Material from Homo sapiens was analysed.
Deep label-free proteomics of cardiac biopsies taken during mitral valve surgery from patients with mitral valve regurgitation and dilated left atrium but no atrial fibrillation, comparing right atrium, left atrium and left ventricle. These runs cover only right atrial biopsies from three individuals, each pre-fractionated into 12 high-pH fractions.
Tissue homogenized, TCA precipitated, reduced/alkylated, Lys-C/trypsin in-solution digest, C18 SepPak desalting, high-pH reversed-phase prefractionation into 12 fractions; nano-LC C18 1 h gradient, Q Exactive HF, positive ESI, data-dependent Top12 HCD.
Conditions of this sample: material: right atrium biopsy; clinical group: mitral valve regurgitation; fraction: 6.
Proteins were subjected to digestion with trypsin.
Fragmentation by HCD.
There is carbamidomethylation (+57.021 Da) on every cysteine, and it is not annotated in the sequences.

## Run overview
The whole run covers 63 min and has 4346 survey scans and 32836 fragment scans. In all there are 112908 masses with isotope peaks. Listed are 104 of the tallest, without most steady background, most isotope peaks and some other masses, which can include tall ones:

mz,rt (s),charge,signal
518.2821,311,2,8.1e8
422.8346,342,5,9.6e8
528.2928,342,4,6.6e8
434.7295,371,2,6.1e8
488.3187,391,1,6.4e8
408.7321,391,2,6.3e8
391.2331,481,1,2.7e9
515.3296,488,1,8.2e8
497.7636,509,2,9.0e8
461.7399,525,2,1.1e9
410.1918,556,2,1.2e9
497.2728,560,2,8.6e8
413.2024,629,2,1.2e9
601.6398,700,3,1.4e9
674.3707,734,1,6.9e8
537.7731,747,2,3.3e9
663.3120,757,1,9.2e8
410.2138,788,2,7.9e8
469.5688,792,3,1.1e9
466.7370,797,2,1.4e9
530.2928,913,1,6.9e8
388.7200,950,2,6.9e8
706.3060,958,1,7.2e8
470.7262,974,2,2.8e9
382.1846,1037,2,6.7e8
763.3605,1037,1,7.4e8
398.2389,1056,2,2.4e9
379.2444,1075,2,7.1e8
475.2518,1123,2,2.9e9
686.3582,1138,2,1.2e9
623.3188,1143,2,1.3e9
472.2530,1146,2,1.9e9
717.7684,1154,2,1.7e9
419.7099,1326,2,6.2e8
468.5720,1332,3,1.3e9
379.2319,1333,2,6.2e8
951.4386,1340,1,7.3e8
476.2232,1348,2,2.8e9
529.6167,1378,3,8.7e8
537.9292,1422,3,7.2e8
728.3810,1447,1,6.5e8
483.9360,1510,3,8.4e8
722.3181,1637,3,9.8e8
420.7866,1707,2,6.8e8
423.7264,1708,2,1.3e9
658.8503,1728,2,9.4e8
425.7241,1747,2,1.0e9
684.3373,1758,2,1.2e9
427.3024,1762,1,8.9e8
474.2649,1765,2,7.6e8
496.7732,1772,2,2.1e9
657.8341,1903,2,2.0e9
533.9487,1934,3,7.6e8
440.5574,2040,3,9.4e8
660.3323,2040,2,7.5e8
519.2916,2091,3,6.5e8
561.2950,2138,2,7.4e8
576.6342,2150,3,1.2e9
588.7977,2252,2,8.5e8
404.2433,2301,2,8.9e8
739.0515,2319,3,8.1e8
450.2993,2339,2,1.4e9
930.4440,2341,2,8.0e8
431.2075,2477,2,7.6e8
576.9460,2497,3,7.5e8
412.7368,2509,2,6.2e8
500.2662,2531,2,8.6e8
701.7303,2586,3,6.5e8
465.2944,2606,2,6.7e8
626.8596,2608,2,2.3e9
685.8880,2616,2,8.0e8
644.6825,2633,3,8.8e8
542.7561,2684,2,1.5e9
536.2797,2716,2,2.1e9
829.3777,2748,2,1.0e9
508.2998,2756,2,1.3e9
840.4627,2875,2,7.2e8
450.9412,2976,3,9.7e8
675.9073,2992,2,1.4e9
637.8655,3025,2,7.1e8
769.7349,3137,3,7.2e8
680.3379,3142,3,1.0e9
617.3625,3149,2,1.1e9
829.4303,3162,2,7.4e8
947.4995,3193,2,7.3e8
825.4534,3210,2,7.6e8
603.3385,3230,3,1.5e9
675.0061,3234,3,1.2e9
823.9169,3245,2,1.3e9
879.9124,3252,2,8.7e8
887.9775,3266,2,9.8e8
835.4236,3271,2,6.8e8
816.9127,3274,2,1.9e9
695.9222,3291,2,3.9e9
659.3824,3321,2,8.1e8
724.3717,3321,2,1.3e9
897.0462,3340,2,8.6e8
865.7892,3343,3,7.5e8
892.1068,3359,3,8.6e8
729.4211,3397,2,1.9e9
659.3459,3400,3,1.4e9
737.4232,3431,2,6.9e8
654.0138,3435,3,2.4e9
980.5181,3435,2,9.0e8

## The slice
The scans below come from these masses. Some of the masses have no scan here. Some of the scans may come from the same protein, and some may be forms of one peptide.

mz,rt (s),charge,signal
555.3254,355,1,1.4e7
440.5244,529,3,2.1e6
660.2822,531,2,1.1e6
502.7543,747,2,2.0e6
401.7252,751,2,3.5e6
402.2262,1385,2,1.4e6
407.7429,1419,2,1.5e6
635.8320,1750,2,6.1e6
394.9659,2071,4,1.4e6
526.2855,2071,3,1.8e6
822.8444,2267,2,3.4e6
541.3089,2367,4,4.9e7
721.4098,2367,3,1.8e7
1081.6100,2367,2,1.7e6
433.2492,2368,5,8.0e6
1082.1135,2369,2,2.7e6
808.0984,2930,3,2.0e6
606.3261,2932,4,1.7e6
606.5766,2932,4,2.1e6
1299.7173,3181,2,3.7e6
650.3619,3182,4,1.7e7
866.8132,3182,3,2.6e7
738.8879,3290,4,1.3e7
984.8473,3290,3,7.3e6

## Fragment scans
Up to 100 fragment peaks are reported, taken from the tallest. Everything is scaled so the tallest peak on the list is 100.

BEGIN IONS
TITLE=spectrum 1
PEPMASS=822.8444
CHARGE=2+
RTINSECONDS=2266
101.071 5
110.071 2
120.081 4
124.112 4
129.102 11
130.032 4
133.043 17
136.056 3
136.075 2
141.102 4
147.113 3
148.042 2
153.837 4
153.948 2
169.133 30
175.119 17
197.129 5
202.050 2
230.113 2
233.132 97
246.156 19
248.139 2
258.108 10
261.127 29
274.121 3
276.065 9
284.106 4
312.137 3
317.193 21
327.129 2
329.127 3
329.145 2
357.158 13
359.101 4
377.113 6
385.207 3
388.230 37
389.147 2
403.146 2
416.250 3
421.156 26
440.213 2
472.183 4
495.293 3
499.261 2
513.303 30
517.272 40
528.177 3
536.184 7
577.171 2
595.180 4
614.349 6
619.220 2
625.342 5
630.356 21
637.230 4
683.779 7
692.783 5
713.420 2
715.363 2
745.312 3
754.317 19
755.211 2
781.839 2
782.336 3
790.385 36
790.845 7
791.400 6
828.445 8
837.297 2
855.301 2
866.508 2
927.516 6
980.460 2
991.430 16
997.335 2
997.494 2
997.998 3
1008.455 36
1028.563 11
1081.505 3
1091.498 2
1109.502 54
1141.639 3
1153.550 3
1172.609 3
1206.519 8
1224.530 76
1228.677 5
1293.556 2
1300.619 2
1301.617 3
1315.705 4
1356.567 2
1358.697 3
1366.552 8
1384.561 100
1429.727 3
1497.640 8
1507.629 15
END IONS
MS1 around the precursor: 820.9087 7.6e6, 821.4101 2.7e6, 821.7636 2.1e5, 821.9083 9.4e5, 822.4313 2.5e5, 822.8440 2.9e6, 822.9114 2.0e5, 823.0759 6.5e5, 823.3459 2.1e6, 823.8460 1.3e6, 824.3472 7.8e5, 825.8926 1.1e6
Ranking:
1. M[+15.9949]LCDTW[+31.9898]CIEAAAR (90%)
Peak identities: {"Imm-C(cam)": 133.043, "y1": 175.119, "b2-CH4SO": 197.129, "a2": 233.132, "y2": 246.156, "b2": 261.127, "internal-LC": 274.121, "internal-CD": 276.065, "y3": 317.193, "b3-CH4SO": 357.158, "internal-CDT-H2O": 359.101, "internal-CDT": 377.113, "internal-IEAA": 385.207, "y4": 388.230, "internal-LCD": 389.147, "b3-H2O": 403.146, "b3": 421.156, "b4-CH4SO": 472.183, "y5-H2O": 499.261, "y5": 517.272, "b4": 536.184, "internal-CDTW[+31.9898]": 595.180, "b5-H2O": 619.220, "y6": 630.356, "b5": 637.230, "y11-H2O++": 683.779, "y11++": 692.783, "y7": 790.385, "parent-CH4SO++": 790.845, "b6-H2O": 837.297, "b6": 855.301, "y8-NH3": 991.430, "y8": 1008.455, "y9-H2O": 1091.498, "y9": 1109.502, "y10-H2O": 1206.519, "y10": 1224.530, "y11-H2O": 1366.552, "y11": 1384.561, "y12": 1497.640}

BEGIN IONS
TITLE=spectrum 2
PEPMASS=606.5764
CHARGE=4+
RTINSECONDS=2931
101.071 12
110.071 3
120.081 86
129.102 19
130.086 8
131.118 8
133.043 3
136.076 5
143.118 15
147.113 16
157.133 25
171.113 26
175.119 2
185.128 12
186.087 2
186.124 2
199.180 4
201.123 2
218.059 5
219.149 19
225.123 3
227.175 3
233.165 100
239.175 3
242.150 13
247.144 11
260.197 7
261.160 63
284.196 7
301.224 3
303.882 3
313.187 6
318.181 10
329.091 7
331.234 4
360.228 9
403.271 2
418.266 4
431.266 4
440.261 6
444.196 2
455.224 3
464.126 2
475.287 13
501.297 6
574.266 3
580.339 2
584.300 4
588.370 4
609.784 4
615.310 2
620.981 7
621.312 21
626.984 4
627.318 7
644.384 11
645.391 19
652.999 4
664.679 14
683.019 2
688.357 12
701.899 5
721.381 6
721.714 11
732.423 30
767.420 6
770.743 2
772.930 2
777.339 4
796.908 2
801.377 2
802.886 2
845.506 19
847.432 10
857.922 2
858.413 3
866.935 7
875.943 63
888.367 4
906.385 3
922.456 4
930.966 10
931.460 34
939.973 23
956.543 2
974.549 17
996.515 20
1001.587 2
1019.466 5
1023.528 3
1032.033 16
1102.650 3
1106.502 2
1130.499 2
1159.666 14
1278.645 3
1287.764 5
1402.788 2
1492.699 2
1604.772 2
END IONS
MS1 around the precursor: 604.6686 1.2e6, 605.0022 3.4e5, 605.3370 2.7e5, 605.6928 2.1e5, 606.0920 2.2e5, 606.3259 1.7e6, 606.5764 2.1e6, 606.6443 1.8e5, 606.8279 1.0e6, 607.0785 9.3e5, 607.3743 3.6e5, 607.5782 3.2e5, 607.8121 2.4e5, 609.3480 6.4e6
Ranking:
1. LFVALQGCMDKGKELSGLGSALK selected as M+1 (99%)
Peak identities: {"Imm-Q": 101.071, "Imm-F": 120.081, "y1-H2O": 129.102, "y1-NH3": 130.086, "Imm-C(cam)": 133.043, "internal-VA-CO": 143.118, "y1": 147.113, "internal-AL-CO": 157.133, "internal-VA": 171.113, "internal-AL": 185.128, "internal-QG": 186.087, "internal-KG": 186.124, "y4-NH3++": 201.123, "internal-GC": 218.059, "internal-FV-CO": 219.149, "a2": 233.165, "internal-LQ": 242.150, "internal-FV": 247.144, "y2": 260.197, "b2": 261.160, "internal-VAL": 284.196, "internal-ALQ": 313.187, "internal-FVA": 318.181, "y3": 331.234, "b3": 360.228, "a4": 403.271, "y4": 418.266, "b4": 431.266, "internal-GCMD": 464.126, "y5": 475.287, "y12++": 580.339, "y17+++": 584.300, "y6": 588.370, "y18+++": 626.984, "y18+++ isotope": 627.318, "y13++": 644.384, "y7": 645.391, "y19+++": 664.679, "y20+++": 688.357, "y14++": 701.899, "y21+++": 721.381, "y21+++ isotope": 721.714, "y8": 732.423, "y15++": 767.420, "y9": 845.506, "y16++": 847.432, "y17-H2O++": 866.935, "y17++": 875.943, "y18-H2O++": 930.966, "y18-NH3++": 931.460, "y18++": 939.973, "y10-H2O": 956.543, "y10": 974.549, "y19++": 996.515, "y20-NH3++": 1023.528, "y20++": 1032.033, "y11": 1102.650, "y12": 1159.666, "y13": 1287.764, "y14": 1402.788}

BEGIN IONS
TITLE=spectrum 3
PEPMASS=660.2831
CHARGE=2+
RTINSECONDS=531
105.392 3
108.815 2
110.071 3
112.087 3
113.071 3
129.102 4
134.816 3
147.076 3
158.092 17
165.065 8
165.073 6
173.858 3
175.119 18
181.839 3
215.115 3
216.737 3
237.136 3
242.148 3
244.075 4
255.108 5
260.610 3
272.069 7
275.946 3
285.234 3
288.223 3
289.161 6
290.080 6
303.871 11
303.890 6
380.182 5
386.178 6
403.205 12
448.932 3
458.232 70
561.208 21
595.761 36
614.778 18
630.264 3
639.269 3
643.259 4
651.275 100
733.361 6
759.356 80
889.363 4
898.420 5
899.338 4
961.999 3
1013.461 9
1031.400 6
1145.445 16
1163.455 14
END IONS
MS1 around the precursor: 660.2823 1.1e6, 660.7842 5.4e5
Ranking:
1. ECDRPCVNGGR (99%)
Peak identities: {"Imm-R-NH3": 112.087, "y1-NH3": 158.092, "y1": 175.119, "y2-NH3": 215.115, "b2-H2O": 272.069, "y3": 289.161, "b2": 290.080, "y7++": 380.182, "y4-NH3": 386.178, "y4": 403.205, "y8++": 458.232, "b4": 561.208, "y10++": 595.761, "parent-H2O++": 651.275, "y7": 759.356, "y9-NH3": 1013.461, "b8": 1031.400, "b10": 1145.445}

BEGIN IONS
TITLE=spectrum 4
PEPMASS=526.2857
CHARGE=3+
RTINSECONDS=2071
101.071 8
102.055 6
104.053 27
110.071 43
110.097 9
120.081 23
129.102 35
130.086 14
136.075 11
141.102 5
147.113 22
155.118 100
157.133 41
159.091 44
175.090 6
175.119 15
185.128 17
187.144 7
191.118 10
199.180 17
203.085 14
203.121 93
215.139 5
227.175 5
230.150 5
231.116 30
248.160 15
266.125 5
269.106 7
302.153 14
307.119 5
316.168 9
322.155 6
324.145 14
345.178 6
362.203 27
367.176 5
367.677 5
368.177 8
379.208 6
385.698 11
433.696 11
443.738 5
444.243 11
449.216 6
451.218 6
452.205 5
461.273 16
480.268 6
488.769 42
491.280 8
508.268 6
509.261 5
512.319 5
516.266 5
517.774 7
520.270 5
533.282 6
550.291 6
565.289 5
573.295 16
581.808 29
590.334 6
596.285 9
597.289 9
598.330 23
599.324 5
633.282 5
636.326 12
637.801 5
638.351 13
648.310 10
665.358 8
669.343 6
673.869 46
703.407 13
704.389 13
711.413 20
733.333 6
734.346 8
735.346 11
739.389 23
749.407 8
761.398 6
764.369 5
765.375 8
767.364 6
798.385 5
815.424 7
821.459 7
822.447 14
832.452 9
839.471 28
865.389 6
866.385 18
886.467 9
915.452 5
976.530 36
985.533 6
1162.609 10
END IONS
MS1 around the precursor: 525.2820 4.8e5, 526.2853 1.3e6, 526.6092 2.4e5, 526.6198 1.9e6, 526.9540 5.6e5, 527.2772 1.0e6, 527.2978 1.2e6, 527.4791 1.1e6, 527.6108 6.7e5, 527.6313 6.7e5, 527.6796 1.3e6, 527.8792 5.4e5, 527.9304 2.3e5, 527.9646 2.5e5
Ranking:
1. VMALWHQLHVNTK (99%)
Peak identities: {"Imm-Q": 101.071, "Imm-M": 104.053, "Imm-H": 110.071, "y1-H2O": 129.102, "y1-NH3": 130.086, "y1": 147.113, "internal-AL-CO": 157.133, "Imm-W": 159.091, "internal-MA-CO": 175.090, "internal-AL": 185.128, "internal-MA": 203.085, "a2": 203.121, "y2-H2O": 230.150, "b2": 231.116, "y2": 248.160, "internal-HQ": 266.125, "b3": 302.153, "internal-MAL": 316.168, "internal-WH": 324.145, "y3-NH3": 345.178, "y3": 362.203, "internal-HQL": 379.208, "y4-NH3": 444.243, "internal-WHQ": 452.205, "y4": 461.273, "y8++": 488.769, "internal-ALWH": 508.268, "internal-HQLH": 516.266, "internal-LWHQ": 565.289, "y9-NH3++": 573.295, "y9++": 581.808, "y5": 598.330, "b10-H2O++": 599.324, "y10++": 638.351, "y11++": 673.869, "y6": 711.413, "y12++": 739.389, "y7-H2O": 821.459, "y7-NH3": 822.447, "y7": 839.471, "y8": 976.530, "y9": 1162.609}

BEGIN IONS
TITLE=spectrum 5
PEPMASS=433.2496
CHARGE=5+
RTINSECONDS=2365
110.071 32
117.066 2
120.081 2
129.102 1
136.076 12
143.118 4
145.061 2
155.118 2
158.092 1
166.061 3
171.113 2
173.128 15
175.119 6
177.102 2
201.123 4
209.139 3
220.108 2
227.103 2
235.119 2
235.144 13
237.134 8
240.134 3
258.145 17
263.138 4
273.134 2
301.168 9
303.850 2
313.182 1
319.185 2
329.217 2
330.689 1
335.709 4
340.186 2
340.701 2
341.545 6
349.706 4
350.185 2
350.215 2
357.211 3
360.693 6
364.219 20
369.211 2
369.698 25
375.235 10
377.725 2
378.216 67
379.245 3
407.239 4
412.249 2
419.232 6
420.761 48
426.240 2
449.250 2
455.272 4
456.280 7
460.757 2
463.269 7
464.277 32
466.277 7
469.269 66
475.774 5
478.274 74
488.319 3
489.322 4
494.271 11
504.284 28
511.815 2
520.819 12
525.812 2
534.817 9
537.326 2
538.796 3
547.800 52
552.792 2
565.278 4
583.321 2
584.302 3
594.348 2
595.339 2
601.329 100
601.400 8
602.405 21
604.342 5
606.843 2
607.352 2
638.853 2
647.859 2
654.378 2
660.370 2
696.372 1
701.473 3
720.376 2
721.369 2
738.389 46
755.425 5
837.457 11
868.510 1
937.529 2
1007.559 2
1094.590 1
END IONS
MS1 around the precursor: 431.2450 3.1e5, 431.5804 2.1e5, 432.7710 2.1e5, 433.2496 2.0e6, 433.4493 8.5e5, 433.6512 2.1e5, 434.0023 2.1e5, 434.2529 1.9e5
Ranking:
1. RRAGLGSGLSLSGLVHPELSR (99%)
Peak identities: {"Imm-H": 110.071, "internal-GS-CO": 117.066, "internal-GL-CO": 143.118, "internal-GS": 145.061, "y1-NH3": 158.092, "internal-GL": 171.113, "internal-LS-CO": 173.128, "y1": 175.119, "internal-LS": 201.123, "internal-VH-CO": 209.139, "internal-PE": 227.103, "internal-HP": 235.119, "internal-VH": 237.134, "internal-LGS-H2O": 240.134, "internal-LGS": 258.145, "y5++": 301.168, "b10+++": 319.185, "internal-PEL": 340.186, "b7-H2O++": 340.701, "b7++": 349.706, "internal-LVH": 350.215, "internal-SGLV": 357.211, "y6-H2O++": 360.693, "b8-H2O++": 369.211, "y6++": 369.698, "y3": 375.235, "b8++": 378.216, "internal-GLVH": 407.239, "y7++": 419.232, "b10-H2O++": 469.269, "y8++": 475.774, "b10++": 478.274, "b11-H2O++": 525.812, "b11++": 534.817, "b5-NH3": 537.326, "y10-H2O++": 538.796, "y10++": 547.800, "y5-H2O": 583.321, "y5-NH3": 584.302, "b6-NH3": 594.348, "y11-H2O++": 595.339, "y5": 601.329, "y11++": 604.342, "b13++": 606.843, "y12-H2O++": 638.853, "y12++": 647.859, "b14-H2O++": 654.378, "y6-H2O": 720.376, "y6": 738.389, "b8": 755.425, "y7": 837.457, "b9": 868.510, "b10-H2O": 937.529, "y9": 1007.559, "y10": 1094.590}

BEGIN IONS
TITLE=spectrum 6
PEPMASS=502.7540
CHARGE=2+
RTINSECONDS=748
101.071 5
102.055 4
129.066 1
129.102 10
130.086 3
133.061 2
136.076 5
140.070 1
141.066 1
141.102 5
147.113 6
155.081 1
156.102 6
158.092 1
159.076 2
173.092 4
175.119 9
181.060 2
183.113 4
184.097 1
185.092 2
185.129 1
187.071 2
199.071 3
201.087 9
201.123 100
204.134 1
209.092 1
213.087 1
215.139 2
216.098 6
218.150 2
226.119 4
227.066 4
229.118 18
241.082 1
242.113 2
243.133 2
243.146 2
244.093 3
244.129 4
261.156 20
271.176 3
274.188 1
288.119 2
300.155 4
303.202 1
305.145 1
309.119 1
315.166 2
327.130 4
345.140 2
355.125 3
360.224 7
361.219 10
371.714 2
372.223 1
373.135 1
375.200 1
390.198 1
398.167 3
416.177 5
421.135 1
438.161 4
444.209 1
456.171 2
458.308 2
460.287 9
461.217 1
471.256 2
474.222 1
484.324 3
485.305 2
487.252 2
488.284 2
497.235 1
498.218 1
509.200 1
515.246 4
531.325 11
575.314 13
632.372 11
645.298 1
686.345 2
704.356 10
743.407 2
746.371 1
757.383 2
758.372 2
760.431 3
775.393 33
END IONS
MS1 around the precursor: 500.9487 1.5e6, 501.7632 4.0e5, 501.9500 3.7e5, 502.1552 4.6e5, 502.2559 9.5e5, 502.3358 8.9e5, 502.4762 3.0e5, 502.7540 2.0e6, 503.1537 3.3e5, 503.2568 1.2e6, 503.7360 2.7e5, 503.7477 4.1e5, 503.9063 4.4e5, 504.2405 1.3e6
Ranking:
1. EDQTAVSVR (99%)
Peak identities: {"Imm-Q": 101.071, "a1": 102.055, "y1-NH3": 158.092, "y1": 175.119, "b2-H2O": 227.066, "y2": 274.188, "a3": 345.140, "b3-H2O": 355.125, "y3": 361.219, "y7-H2O++": 371.714, "b3": 373.135, "b4-H2O": 456.171, "y4": 460.287, "y5": 531.325, "y6": 632.372, "y7-NH3": 743.407, "y7": 760.431}

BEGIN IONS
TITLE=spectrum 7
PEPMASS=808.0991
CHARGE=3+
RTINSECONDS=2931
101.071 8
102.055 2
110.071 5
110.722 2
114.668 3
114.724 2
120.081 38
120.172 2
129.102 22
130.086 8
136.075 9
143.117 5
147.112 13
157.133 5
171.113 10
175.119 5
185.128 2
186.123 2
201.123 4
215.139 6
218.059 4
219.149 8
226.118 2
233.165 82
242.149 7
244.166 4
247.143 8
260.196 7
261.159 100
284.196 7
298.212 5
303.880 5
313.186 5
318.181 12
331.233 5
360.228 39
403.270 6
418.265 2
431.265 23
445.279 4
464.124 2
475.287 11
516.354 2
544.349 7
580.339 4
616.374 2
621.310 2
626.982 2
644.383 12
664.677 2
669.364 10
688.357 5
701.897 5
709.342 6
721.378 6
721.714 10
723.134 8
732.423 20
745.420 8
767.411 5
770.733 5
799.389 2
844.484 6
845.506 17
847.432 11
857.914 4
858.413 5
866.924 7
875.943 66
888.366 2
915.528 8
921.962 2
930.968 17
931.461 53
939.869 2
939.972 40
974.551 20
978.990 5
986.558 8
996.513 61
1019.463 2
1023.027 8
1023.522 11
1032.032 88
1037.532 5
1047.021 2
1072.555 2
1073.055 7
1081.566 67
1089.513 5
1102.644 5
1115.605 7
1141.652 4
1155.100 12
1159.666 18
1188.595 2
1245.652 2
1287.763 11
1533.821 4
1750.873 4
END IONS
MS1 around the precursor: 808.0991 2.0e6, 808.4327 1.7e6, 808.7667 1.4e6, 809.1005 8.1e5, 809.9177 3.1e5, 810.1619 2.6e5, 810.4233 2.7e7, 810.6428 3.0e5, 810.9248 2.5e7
Ranking:
1. LFVALQGCMDKGKELSGLGSALK (99%)
Peak identities: {"Imm-Q": 101.071, "Imm-E": 102.055, "Imm-F": 120.081, "y1-H2O": 129.102, "y1-NH3": 130.086, "internal-VA-CO": 143.117, "y1": 147.112, "internal-AL-CO": 157.133, "internal-VA": 171.113, "internal-AL": 185.128, "internal-KG": 186.123, "y4-NH3++": 201.123, "internal-GC": 218.059, "internal-FV-CO": 219.149, "a2": 233.165, "internal-LQ": 242.149, "internal-FV": 247.143, "y2": 260.196, "b2": 261.159, "internal-VAL": 284.196, "internal-ALQ": 313.186, "internal-FVA": 318.181, "y3": 331.233, "b3": 360.228, "a4": 403.270, "y4": 418.265, "b4": 431.265, "internal-GCMD": 464.124, "y5": 475.287, "a5": 516.354, "b5": 544.349, "y12++": 580.339, "y13++": 644.383, "y20+++": 688.357, "y14++": 701.897, "y21+++": 721.378, "y21+++ isotope": 721.714, "y8": 732.423, "y15++": 767.411, "y9": 845.506, "y16++": 847.432, "y17++": 875.943, "y18-H2O++": 930.968, "y18-NH3++": 931.461, "y18++": 939.972, "y10": 974.551, "y19++": 996.513, "y20-H2O++": 1023.027, "y20-NH3++": 1023.522, "y20++": 1032.032, "b20-H2O++": 1037.532, "y21-H2O++": 1072.555, "y21++": 1081.566, "y11": 1102.644, "y12-H2O": 1141.652, "y22++": 1155.100, "y12": 1159.666, "y13": 1287.763, "y15": 1533.821, "y17": 1750.873}

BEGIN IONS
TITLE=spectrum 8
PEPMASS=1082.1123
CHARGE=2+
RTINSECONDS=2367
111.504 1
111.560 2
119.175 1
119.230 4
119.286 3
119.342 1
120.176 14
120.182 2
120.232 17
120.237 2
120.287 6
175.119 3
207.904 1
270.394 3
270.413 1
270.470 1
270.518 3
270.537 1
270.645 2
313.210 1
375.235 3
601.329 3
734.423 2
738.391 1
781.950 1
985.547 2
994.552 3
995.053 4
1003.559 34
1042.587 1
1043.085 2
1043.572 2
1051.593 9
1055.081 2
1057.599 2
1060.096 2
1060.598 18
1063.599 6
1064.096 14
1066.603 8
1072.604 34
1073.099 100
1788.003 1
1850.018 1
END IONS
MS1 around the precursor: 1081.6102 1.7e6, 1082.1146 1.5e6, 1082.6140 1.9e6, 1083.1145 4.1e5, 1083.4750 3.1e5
Ranking:
1. RRAGLGSGLSLSGLVHPELSR selected as M+1 (80%)
Peak identities: {"y1": 175.119, "b2": 313.210, "y3": 375.235, "y5": 601.329, "y6": 738.391, "b20-H2O++": 985.547, "b20++": 994.552, "y20-NH3++": 995.053, "y20++": 1003.559, "b11-NH3": 1051.593, "parent-H2O++": 1072.604, "parent-NH3++": 1073.099, "y19": 1850.018}

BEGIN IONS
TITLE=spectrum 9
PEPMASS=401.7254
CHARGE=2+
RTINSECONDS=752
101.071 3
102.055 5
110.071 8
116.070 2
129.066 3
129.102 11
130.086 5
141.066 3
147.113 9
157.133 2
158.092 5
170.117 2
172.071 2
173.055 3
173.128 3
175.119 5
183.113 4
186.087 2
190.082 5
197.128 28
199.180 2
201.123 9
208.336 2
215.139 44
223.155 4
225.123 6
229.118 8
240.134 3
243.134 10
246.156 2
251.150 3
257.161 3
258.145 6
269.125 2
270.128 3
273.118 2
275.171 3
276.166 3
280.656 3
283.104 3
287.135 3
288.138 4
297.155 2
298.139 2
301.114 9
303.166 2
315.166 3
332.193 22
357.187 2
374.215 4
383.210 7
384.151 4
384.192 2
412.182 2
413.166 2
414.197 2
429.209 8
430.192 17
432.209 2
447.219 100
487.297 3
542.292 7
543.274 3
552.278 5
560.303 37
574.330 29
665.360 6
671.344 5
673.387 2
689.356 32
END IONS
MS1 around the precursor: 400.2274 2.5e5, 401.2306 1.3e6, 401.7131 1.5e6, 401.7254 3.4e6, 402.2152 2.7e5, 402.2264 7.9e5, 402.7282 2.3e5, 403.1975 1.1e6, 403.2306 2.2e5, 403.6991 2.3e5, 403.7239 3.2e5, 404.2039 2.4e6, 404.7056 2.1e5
Ranking:
1. IDSLQAR (99%)
Peak identities: {"Imm-Q": 101.071, "y1-NH3": 158.092, "y1": 175.119, "a2": 201.123, "b2": 229.118, "y2": 246.156, "b3-H2O": 298.139, "y3-NH3": 357.187, "y3": 374.215, "y4": 487.297, "y5": 574.330, "y6-H2O": 671.344, "y6": 689.356}

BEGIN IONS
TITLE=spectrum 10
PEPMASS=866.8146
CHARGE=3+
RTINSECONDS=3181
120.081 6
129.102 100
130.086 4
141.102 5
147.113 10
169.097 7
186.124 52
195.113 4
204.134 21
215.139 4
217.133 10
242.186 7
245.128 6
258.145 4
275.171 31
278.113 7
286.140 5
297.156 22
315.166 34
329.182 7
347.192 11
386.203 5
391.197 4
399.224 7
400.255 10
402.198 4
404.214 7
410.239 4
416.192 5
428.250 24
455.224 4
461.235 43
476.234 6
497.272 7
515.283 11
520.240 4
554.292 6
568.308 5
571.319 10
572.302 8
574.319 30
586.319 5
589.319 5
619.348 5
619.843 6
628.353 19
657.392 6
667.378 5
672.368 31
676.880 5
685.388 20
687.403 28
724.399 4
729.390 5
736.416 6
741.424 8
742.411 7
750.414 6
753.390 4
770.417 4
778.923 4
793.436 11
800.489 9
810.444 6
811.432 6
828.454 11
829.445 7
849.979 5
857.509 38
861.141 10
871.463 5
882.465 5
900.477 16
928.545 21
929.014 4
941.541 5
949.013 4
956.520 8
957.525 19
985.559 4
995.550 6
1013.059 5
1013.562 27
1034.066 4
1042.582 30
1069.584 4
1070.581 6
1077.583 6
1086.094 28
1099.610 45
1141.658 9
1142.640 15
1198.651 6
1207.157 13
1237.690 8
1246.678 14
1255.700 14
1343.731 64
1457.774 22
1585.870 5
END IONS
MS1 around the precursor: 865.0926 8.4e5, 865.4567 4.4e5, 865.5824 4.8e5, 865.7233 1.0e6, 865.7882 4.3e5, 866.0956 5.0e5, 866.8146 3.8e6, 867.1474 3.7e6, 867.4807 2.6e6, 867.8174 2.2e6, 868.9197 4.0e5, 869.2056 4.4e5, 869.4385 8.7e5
Ranking:
1. GKELSGLGSALKNPFGNAGLLLGEAGK (99%)
Peak identities: {"Imm-F": 120.081, "y1-H2O": 129.102, "y1-NH3": 130.086, "y1": 147.113, "b2-NH3": 169.097, "b2": 186.124, "y2": 204.134, "internal-PF-CO": 217.133, "internal-LK": 242.186, "internal-PF": 245.128, "b5++": 258.145, "y3": 275.171, "b3-H2O": 297.156, "b3": 315.166, "internal-LGSA": 329.182, "y4-H2O": 386.203, "a4": 400.255, "y4": 404.214, "b4-H2O": 410.239, "internal-NPFG": 416.192, "b4": 428.250, "y5": 461.235, "b5-H2O": 497.272, "b5": 515.283, "b6-H2O": 554.292, "b6": 572.302, "y6": 574.319, "b13-H2O++": 619.348, "b13-NH3++": 619.843, "b13++": 628.353, "a7": 657.392, "b7-H2O": 667.378, "y14++": 672.368, "b14++": 676.880, "b7": 685.388, "y7": 687.403, "b8-H2O": 724.399, "y15++": 729.390, "b8": 742.411, "b15++": 750.414, "b16-NH3++": 770.417, "b16++": 778.923, "y16++": 793.436, "y8": 800.489, "b9-H2O": 811.432, "b9": 829.445, "y17++": 849.979, "y9": 857.509, "parent-NH3+++": 861.141, "b18++": 871.463, "b10-H2O": 882.465, "b10": 900.477, "y10": 928.545, "y19++": 929.014, "y20-NH3++": 949.013, "b20++": 956.520, "y20++": 957.525, "b11-H2O": 995.550, "b21++": 1013.059, "b11": 1013.562, "y22-NH3++": 1034.066, "y11": 1042.582, "y23-NH3++": 1077.583, "y23++": 1086.094, "y12": 1099.610, "b12": 1141.658, "y24++": 1142.640, "y25-NH3++": 1198.651, "y25++": 1207.157, "b13-H2O": 1237.690, "y13": 1246.678, "b13": 1255.700, "y14": 1343.731, "y15": 1457.774, "y16": 1585.870}

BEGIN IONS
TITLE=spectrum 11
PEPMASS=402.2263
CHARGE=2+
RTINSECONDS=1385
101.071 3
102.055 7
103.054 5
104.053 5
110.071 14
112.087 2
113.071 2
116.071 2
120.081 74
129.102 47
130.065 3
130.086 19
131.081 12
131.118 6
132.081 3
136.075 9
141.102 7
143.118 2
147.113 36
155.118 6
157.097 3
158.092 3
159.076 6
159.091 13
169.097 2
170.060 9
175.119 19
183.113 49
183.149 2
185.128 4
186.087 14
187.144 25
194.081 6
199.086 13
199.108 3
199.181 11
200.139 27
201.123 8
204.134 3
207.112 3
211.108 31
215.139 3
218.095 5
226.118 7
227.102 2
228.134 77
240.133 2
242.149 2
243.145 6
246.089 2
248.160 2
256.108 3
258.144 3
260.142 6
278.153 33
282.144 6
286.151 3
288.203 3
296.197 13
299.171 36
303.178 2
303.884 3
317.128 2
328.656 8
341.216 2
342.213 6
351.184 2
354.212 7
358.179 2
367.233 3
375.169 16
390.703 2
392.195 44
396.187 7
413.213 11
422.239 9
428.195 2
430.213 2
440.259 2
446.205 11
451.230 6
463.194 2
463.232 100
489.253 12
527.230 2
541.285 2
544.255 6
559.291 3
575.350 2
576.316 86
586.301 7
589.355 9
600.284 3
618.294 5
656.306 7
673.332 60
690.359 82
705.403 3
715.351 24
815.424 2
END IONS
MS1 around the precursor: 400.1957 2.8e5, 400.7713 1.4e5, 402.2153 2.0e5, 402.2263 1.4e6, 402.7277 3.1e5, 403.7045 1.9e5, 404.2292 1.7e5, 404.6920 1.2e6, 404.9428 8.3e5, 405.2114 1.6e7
Ranking:
1. LNIANMK (99%)
Peak identities: {"Imm-M": 104.053, "y1-H2O": 129.102, "y1-NH3": 130.086, "y1": 147.113, "internal-AN-CO": 158.092, "internal-IA": 185.128, "internal-AN": 186.087, "a2": 200.139, "b2-NH3": 211.108, "internal-NM-CO": 218.095, "b2": 228.134, "internal-NM": 246.089, "y2-H2O": 260.142, "y2": 278.153, "internal-NIA": 299.171, "internal-ANM": 317.128, "b3": 341.216, "y3-NH3": 375.169, "y3": 392.195, "internal-NIAN": 413.213, "internal-IANM": 430.213, "y4-NH3": 446.205, "y4": 463.232, "y5-NH3": 559.291, "y5": 576.316, "y6-NH3": 673.332, "y6": 690.359}

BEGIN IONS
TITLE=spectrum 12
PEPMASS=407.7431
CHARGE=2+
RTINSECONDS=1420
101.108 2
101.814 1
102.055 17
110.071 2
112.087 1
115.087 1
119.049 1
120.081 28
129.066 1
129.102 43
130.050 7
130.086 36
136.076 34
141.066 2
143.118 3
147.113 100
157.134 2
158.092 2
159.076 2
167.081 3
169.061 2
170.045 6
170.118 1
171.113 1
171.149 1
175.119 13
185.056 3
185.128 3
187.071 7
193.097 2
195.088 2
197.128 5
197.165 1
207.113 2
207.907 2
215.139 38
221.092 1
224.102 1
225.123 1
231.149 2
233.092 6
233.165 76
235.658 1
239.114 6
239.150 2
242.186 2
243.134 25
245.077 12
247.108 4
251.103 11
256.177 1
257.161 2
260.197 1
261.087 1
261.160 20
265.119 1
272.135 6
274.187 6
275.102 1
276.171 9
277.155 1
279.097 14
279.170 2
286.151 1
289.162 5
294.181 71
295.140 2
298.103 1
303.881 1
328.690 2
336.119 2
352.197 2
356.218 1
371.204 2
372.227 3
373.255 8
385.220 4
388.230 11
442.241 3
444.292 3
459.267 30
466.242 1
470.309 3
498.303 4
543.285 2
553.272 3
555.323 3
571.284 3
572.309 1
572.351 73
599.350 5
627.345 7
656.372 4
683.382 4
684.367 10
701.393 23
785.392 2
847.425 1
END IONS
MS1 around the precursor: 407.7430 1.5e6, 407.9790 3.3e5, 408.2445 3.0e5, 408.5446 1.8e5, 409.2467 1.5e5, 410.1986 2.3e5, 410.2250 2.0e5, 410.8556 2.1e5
Ranking:
1. LELAVNR (99%)
Peak identities: {"Imm-E": 102.055, "Imm-R-NH3": 112.087, "y1-NH3": 158.092, "y1": 175.119, "a2": 215.139, "b2-H2O": 225.123, "b2": 243.134, "y2-NH3": 272.135, "y2": 289.162, "b3": 356.218, "y3-NH3": 371.204, "y3": 388.230, "y4-NH3": 442.241, "y4": 459.267, "y5-NH3": 555.323, "y5": 572.351, "y6-H2O": 683.382, "y6-NH3": 684.367, "y6": 701.393}

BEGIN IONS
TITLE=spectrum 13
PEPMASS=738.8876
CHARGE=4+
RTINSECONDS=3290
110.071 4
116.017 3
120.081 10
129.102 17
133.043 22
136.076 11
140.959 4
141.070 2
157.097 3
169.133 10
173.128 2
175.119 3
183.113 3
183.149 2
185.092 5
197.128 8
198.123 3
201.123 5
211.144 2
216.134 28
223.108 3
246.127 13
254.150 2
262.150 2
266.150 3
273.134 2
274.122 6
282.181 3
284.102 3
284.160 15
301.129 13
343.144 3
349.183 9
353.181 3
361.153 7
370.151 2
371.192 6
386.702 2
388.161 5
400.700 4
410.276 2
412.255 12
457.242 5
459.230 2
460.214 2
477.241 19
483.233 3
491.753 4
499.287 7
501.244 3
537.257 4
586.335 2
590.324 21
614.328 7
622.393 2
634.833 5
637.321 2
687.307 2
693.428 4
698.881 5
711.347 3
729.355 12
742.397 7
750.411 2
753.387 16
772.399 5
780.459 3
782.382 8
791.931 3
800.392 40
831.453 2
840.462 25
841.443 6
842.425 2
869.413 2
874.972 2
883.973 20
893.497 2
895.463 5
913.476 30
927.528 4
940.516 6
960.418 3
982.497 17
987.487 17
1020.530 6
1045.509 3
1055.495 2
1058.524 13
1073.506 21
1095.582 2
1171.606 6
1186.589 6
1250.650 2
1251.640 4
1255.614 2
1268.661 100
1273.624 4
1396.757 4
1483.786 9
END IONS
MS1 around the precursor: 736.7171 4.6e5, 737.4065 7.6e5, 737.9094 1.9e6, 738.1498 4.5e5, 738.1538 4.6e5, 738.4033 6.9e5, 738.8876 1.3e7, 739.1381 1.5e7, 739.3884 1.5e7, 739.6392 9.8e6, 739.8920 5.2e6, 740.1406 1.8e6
Ranking:
1. YHSLLDALCISPVSKPLAFSYLQSSR (99%)
Peak identities: {"Imm-H": 110.071, "Imm-F": 120.081, "Imm-C(cam)": 133.043, "Imm-Y": 136.076, "internal-SP-CO": 157.097, "internal-PV-CO": 169.133, "internal-SL-CO": 173.128, "y1": 175.119, "internal-SL-H2O": 183.113, "internal-PL-CO": 183.149, "internal-SP": 185.092, "internal-PV": 197.128, "internal-SK-H2O": 198.123, "internal-SL": 201.123, "internal-PL": 211.144, "internal-SK": 216.134, "internal-LC-CO": 246.127, "y2": 262.150, "internal-SPV-H2O": 266.150, "a2": 273.134, "internal-LC": 274.122, "internal-PLA": 282.181, "internal-SPV": 284.160, "b2": 301.129, "internal-CIS-H2O": 343.144, "y3": 349.183, "internal-CIS": 361.153, "b3-H2O": 370.151, "internal-SPVS": 371.192, "b3": 388.161, "b7++": 400.700, "internal-KPLA": 410.276, "internal-PVSK": 412.255, "b8++": 457.242, "y4-H2O": 459.230, "y4-NH3": 460.214, "y4": 477.241, "b4-H2O": 483.233, "b4": 501.244, "b9++": 537.257, "a5": 586.335, "y5": 590.324, "b5": 614.328, "internal-PVSKPL": 622.393, "y11++": 634.833, "b11++": 637.321, "y12++": 698.881, "b6-H2O": 711.347, "b6": 729.355, "y13++": 742.397, "y6": 753.387, "a7": 772.399, "b7-H2O": 782.382, "y14++": 791.931, "b7": 800.392, "y15-H2O++": 831.453, "y15++": 840.462, "y16-H2O++": 874.972, "y16++": 883.973, "b8-H2O": 895.463, "b8": 913.476, "y17++": 940.516, "y8": 987.487, "y18++": 1020.530, "a9": 1045.509, "b9-H2O": 1055.495, "y9": 1058.524, "b9": 1073.506, "y10": 1171.606, "b10": 1186.589, "y11-H2O": 1250.650, "y11-NH3": 1251.640, "b11-H2O": 1255.614, "y11": 1268.661, "b11": 1273.624, "y12": 1396.757, "y13": 1483.786}

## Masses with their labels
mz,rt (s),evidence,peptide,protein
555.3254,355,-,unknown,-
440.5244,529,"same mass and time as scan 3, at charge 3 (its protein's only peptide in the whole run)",ECDRPCVNGGR,ATRN (rests on one peptide)
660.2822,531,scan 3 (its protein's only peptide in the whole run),ECDRPCVNGGR,ATRN (rests on one peptide)
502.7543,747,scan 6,EDQTAVSVR,MACF1
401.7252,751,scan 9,IDSLQAR,a variant or close relative of MACF1
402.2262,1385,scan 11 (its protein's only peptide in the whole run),LNIANMK,NECAP2 (rests on one peptide)
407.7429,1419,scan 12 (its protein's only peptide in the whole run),LELAVNR,LRRC39 (rests on one peptide)
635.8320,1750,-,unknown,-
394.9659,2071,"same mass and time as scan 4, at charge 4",VMALWHQLHVNTK,MACF1
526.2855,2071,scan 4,VMALWHQLHVNTK,MACF1
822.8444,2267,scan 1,M[+15.9949]LCDTW[+31.9898]CIEAAAR,ACADVL
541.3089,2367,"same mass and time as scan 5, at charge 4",RRAGLGSGLSLSGLVHPELSR,ACADVL
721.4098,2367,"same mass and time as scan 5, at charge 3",RRAGLGSGLSLSGLVHPELSR,ACADVL
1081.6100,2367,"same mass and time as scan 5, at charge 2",RRAGLGSGLSLSGLVHPELSR,ACADVL
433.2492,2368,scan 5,RRAGLGSGLSLSGLVHPELSR,ACADVL
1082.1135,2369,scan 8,RRAGLGSGLSLSGLVHPELSR selected as M+1 (uncertain),"ACADVL, if the peptide is right"
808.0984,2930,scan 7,LFVALQGCMDKGKELSGLGSALK,ACADVL
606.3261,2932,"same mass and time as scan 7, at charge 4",LFVALQGCMDKGKELSGLGSALK,ACADVL
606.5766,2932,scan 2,LFVALQGCMDKGKELSGLGSALK selected as M+1,ACADVL
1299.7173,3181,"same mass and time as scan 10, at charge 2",GKELSGLGSALKNPFGNAGLLLGEAGK,ACADVL
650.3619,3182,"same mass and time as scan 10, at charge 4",GKELSGLGSALKNPFGNAGLLLGEAGK,ACADVL
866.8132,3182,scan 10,GKELSGLGSALKNPFGNAGLLLGEAGK,ACADVL
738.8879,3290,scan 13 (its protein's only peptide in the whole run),YHSLLDALCISPVSKPLAFSYLQSSR,PDLIM5 (rests on one peptide)
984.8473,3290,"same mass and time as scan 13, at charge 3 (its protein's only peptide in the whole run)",YHSLLDALCISPVSKPLAFSYLQSSR,PDLIM5 (rests on one peptide)

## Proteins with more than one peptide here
- Scans 1, 2, 5, 7 and 10: 4 peptides of Very long-chain specific acyl-CoA dehydrogenase, mitochondrial (ACADVL, P49748). These scans cover residues 470-507, 511-531 and 601-613 of its 655 residues. Scan 8 may belong here too.
- Scans 4, 6 and 9: 3 peptides of Microtubule-actin cross-linking factor 1, isoforms 1/2/3/4/5 (MACF1, Q9UPN3) or of its close relatives.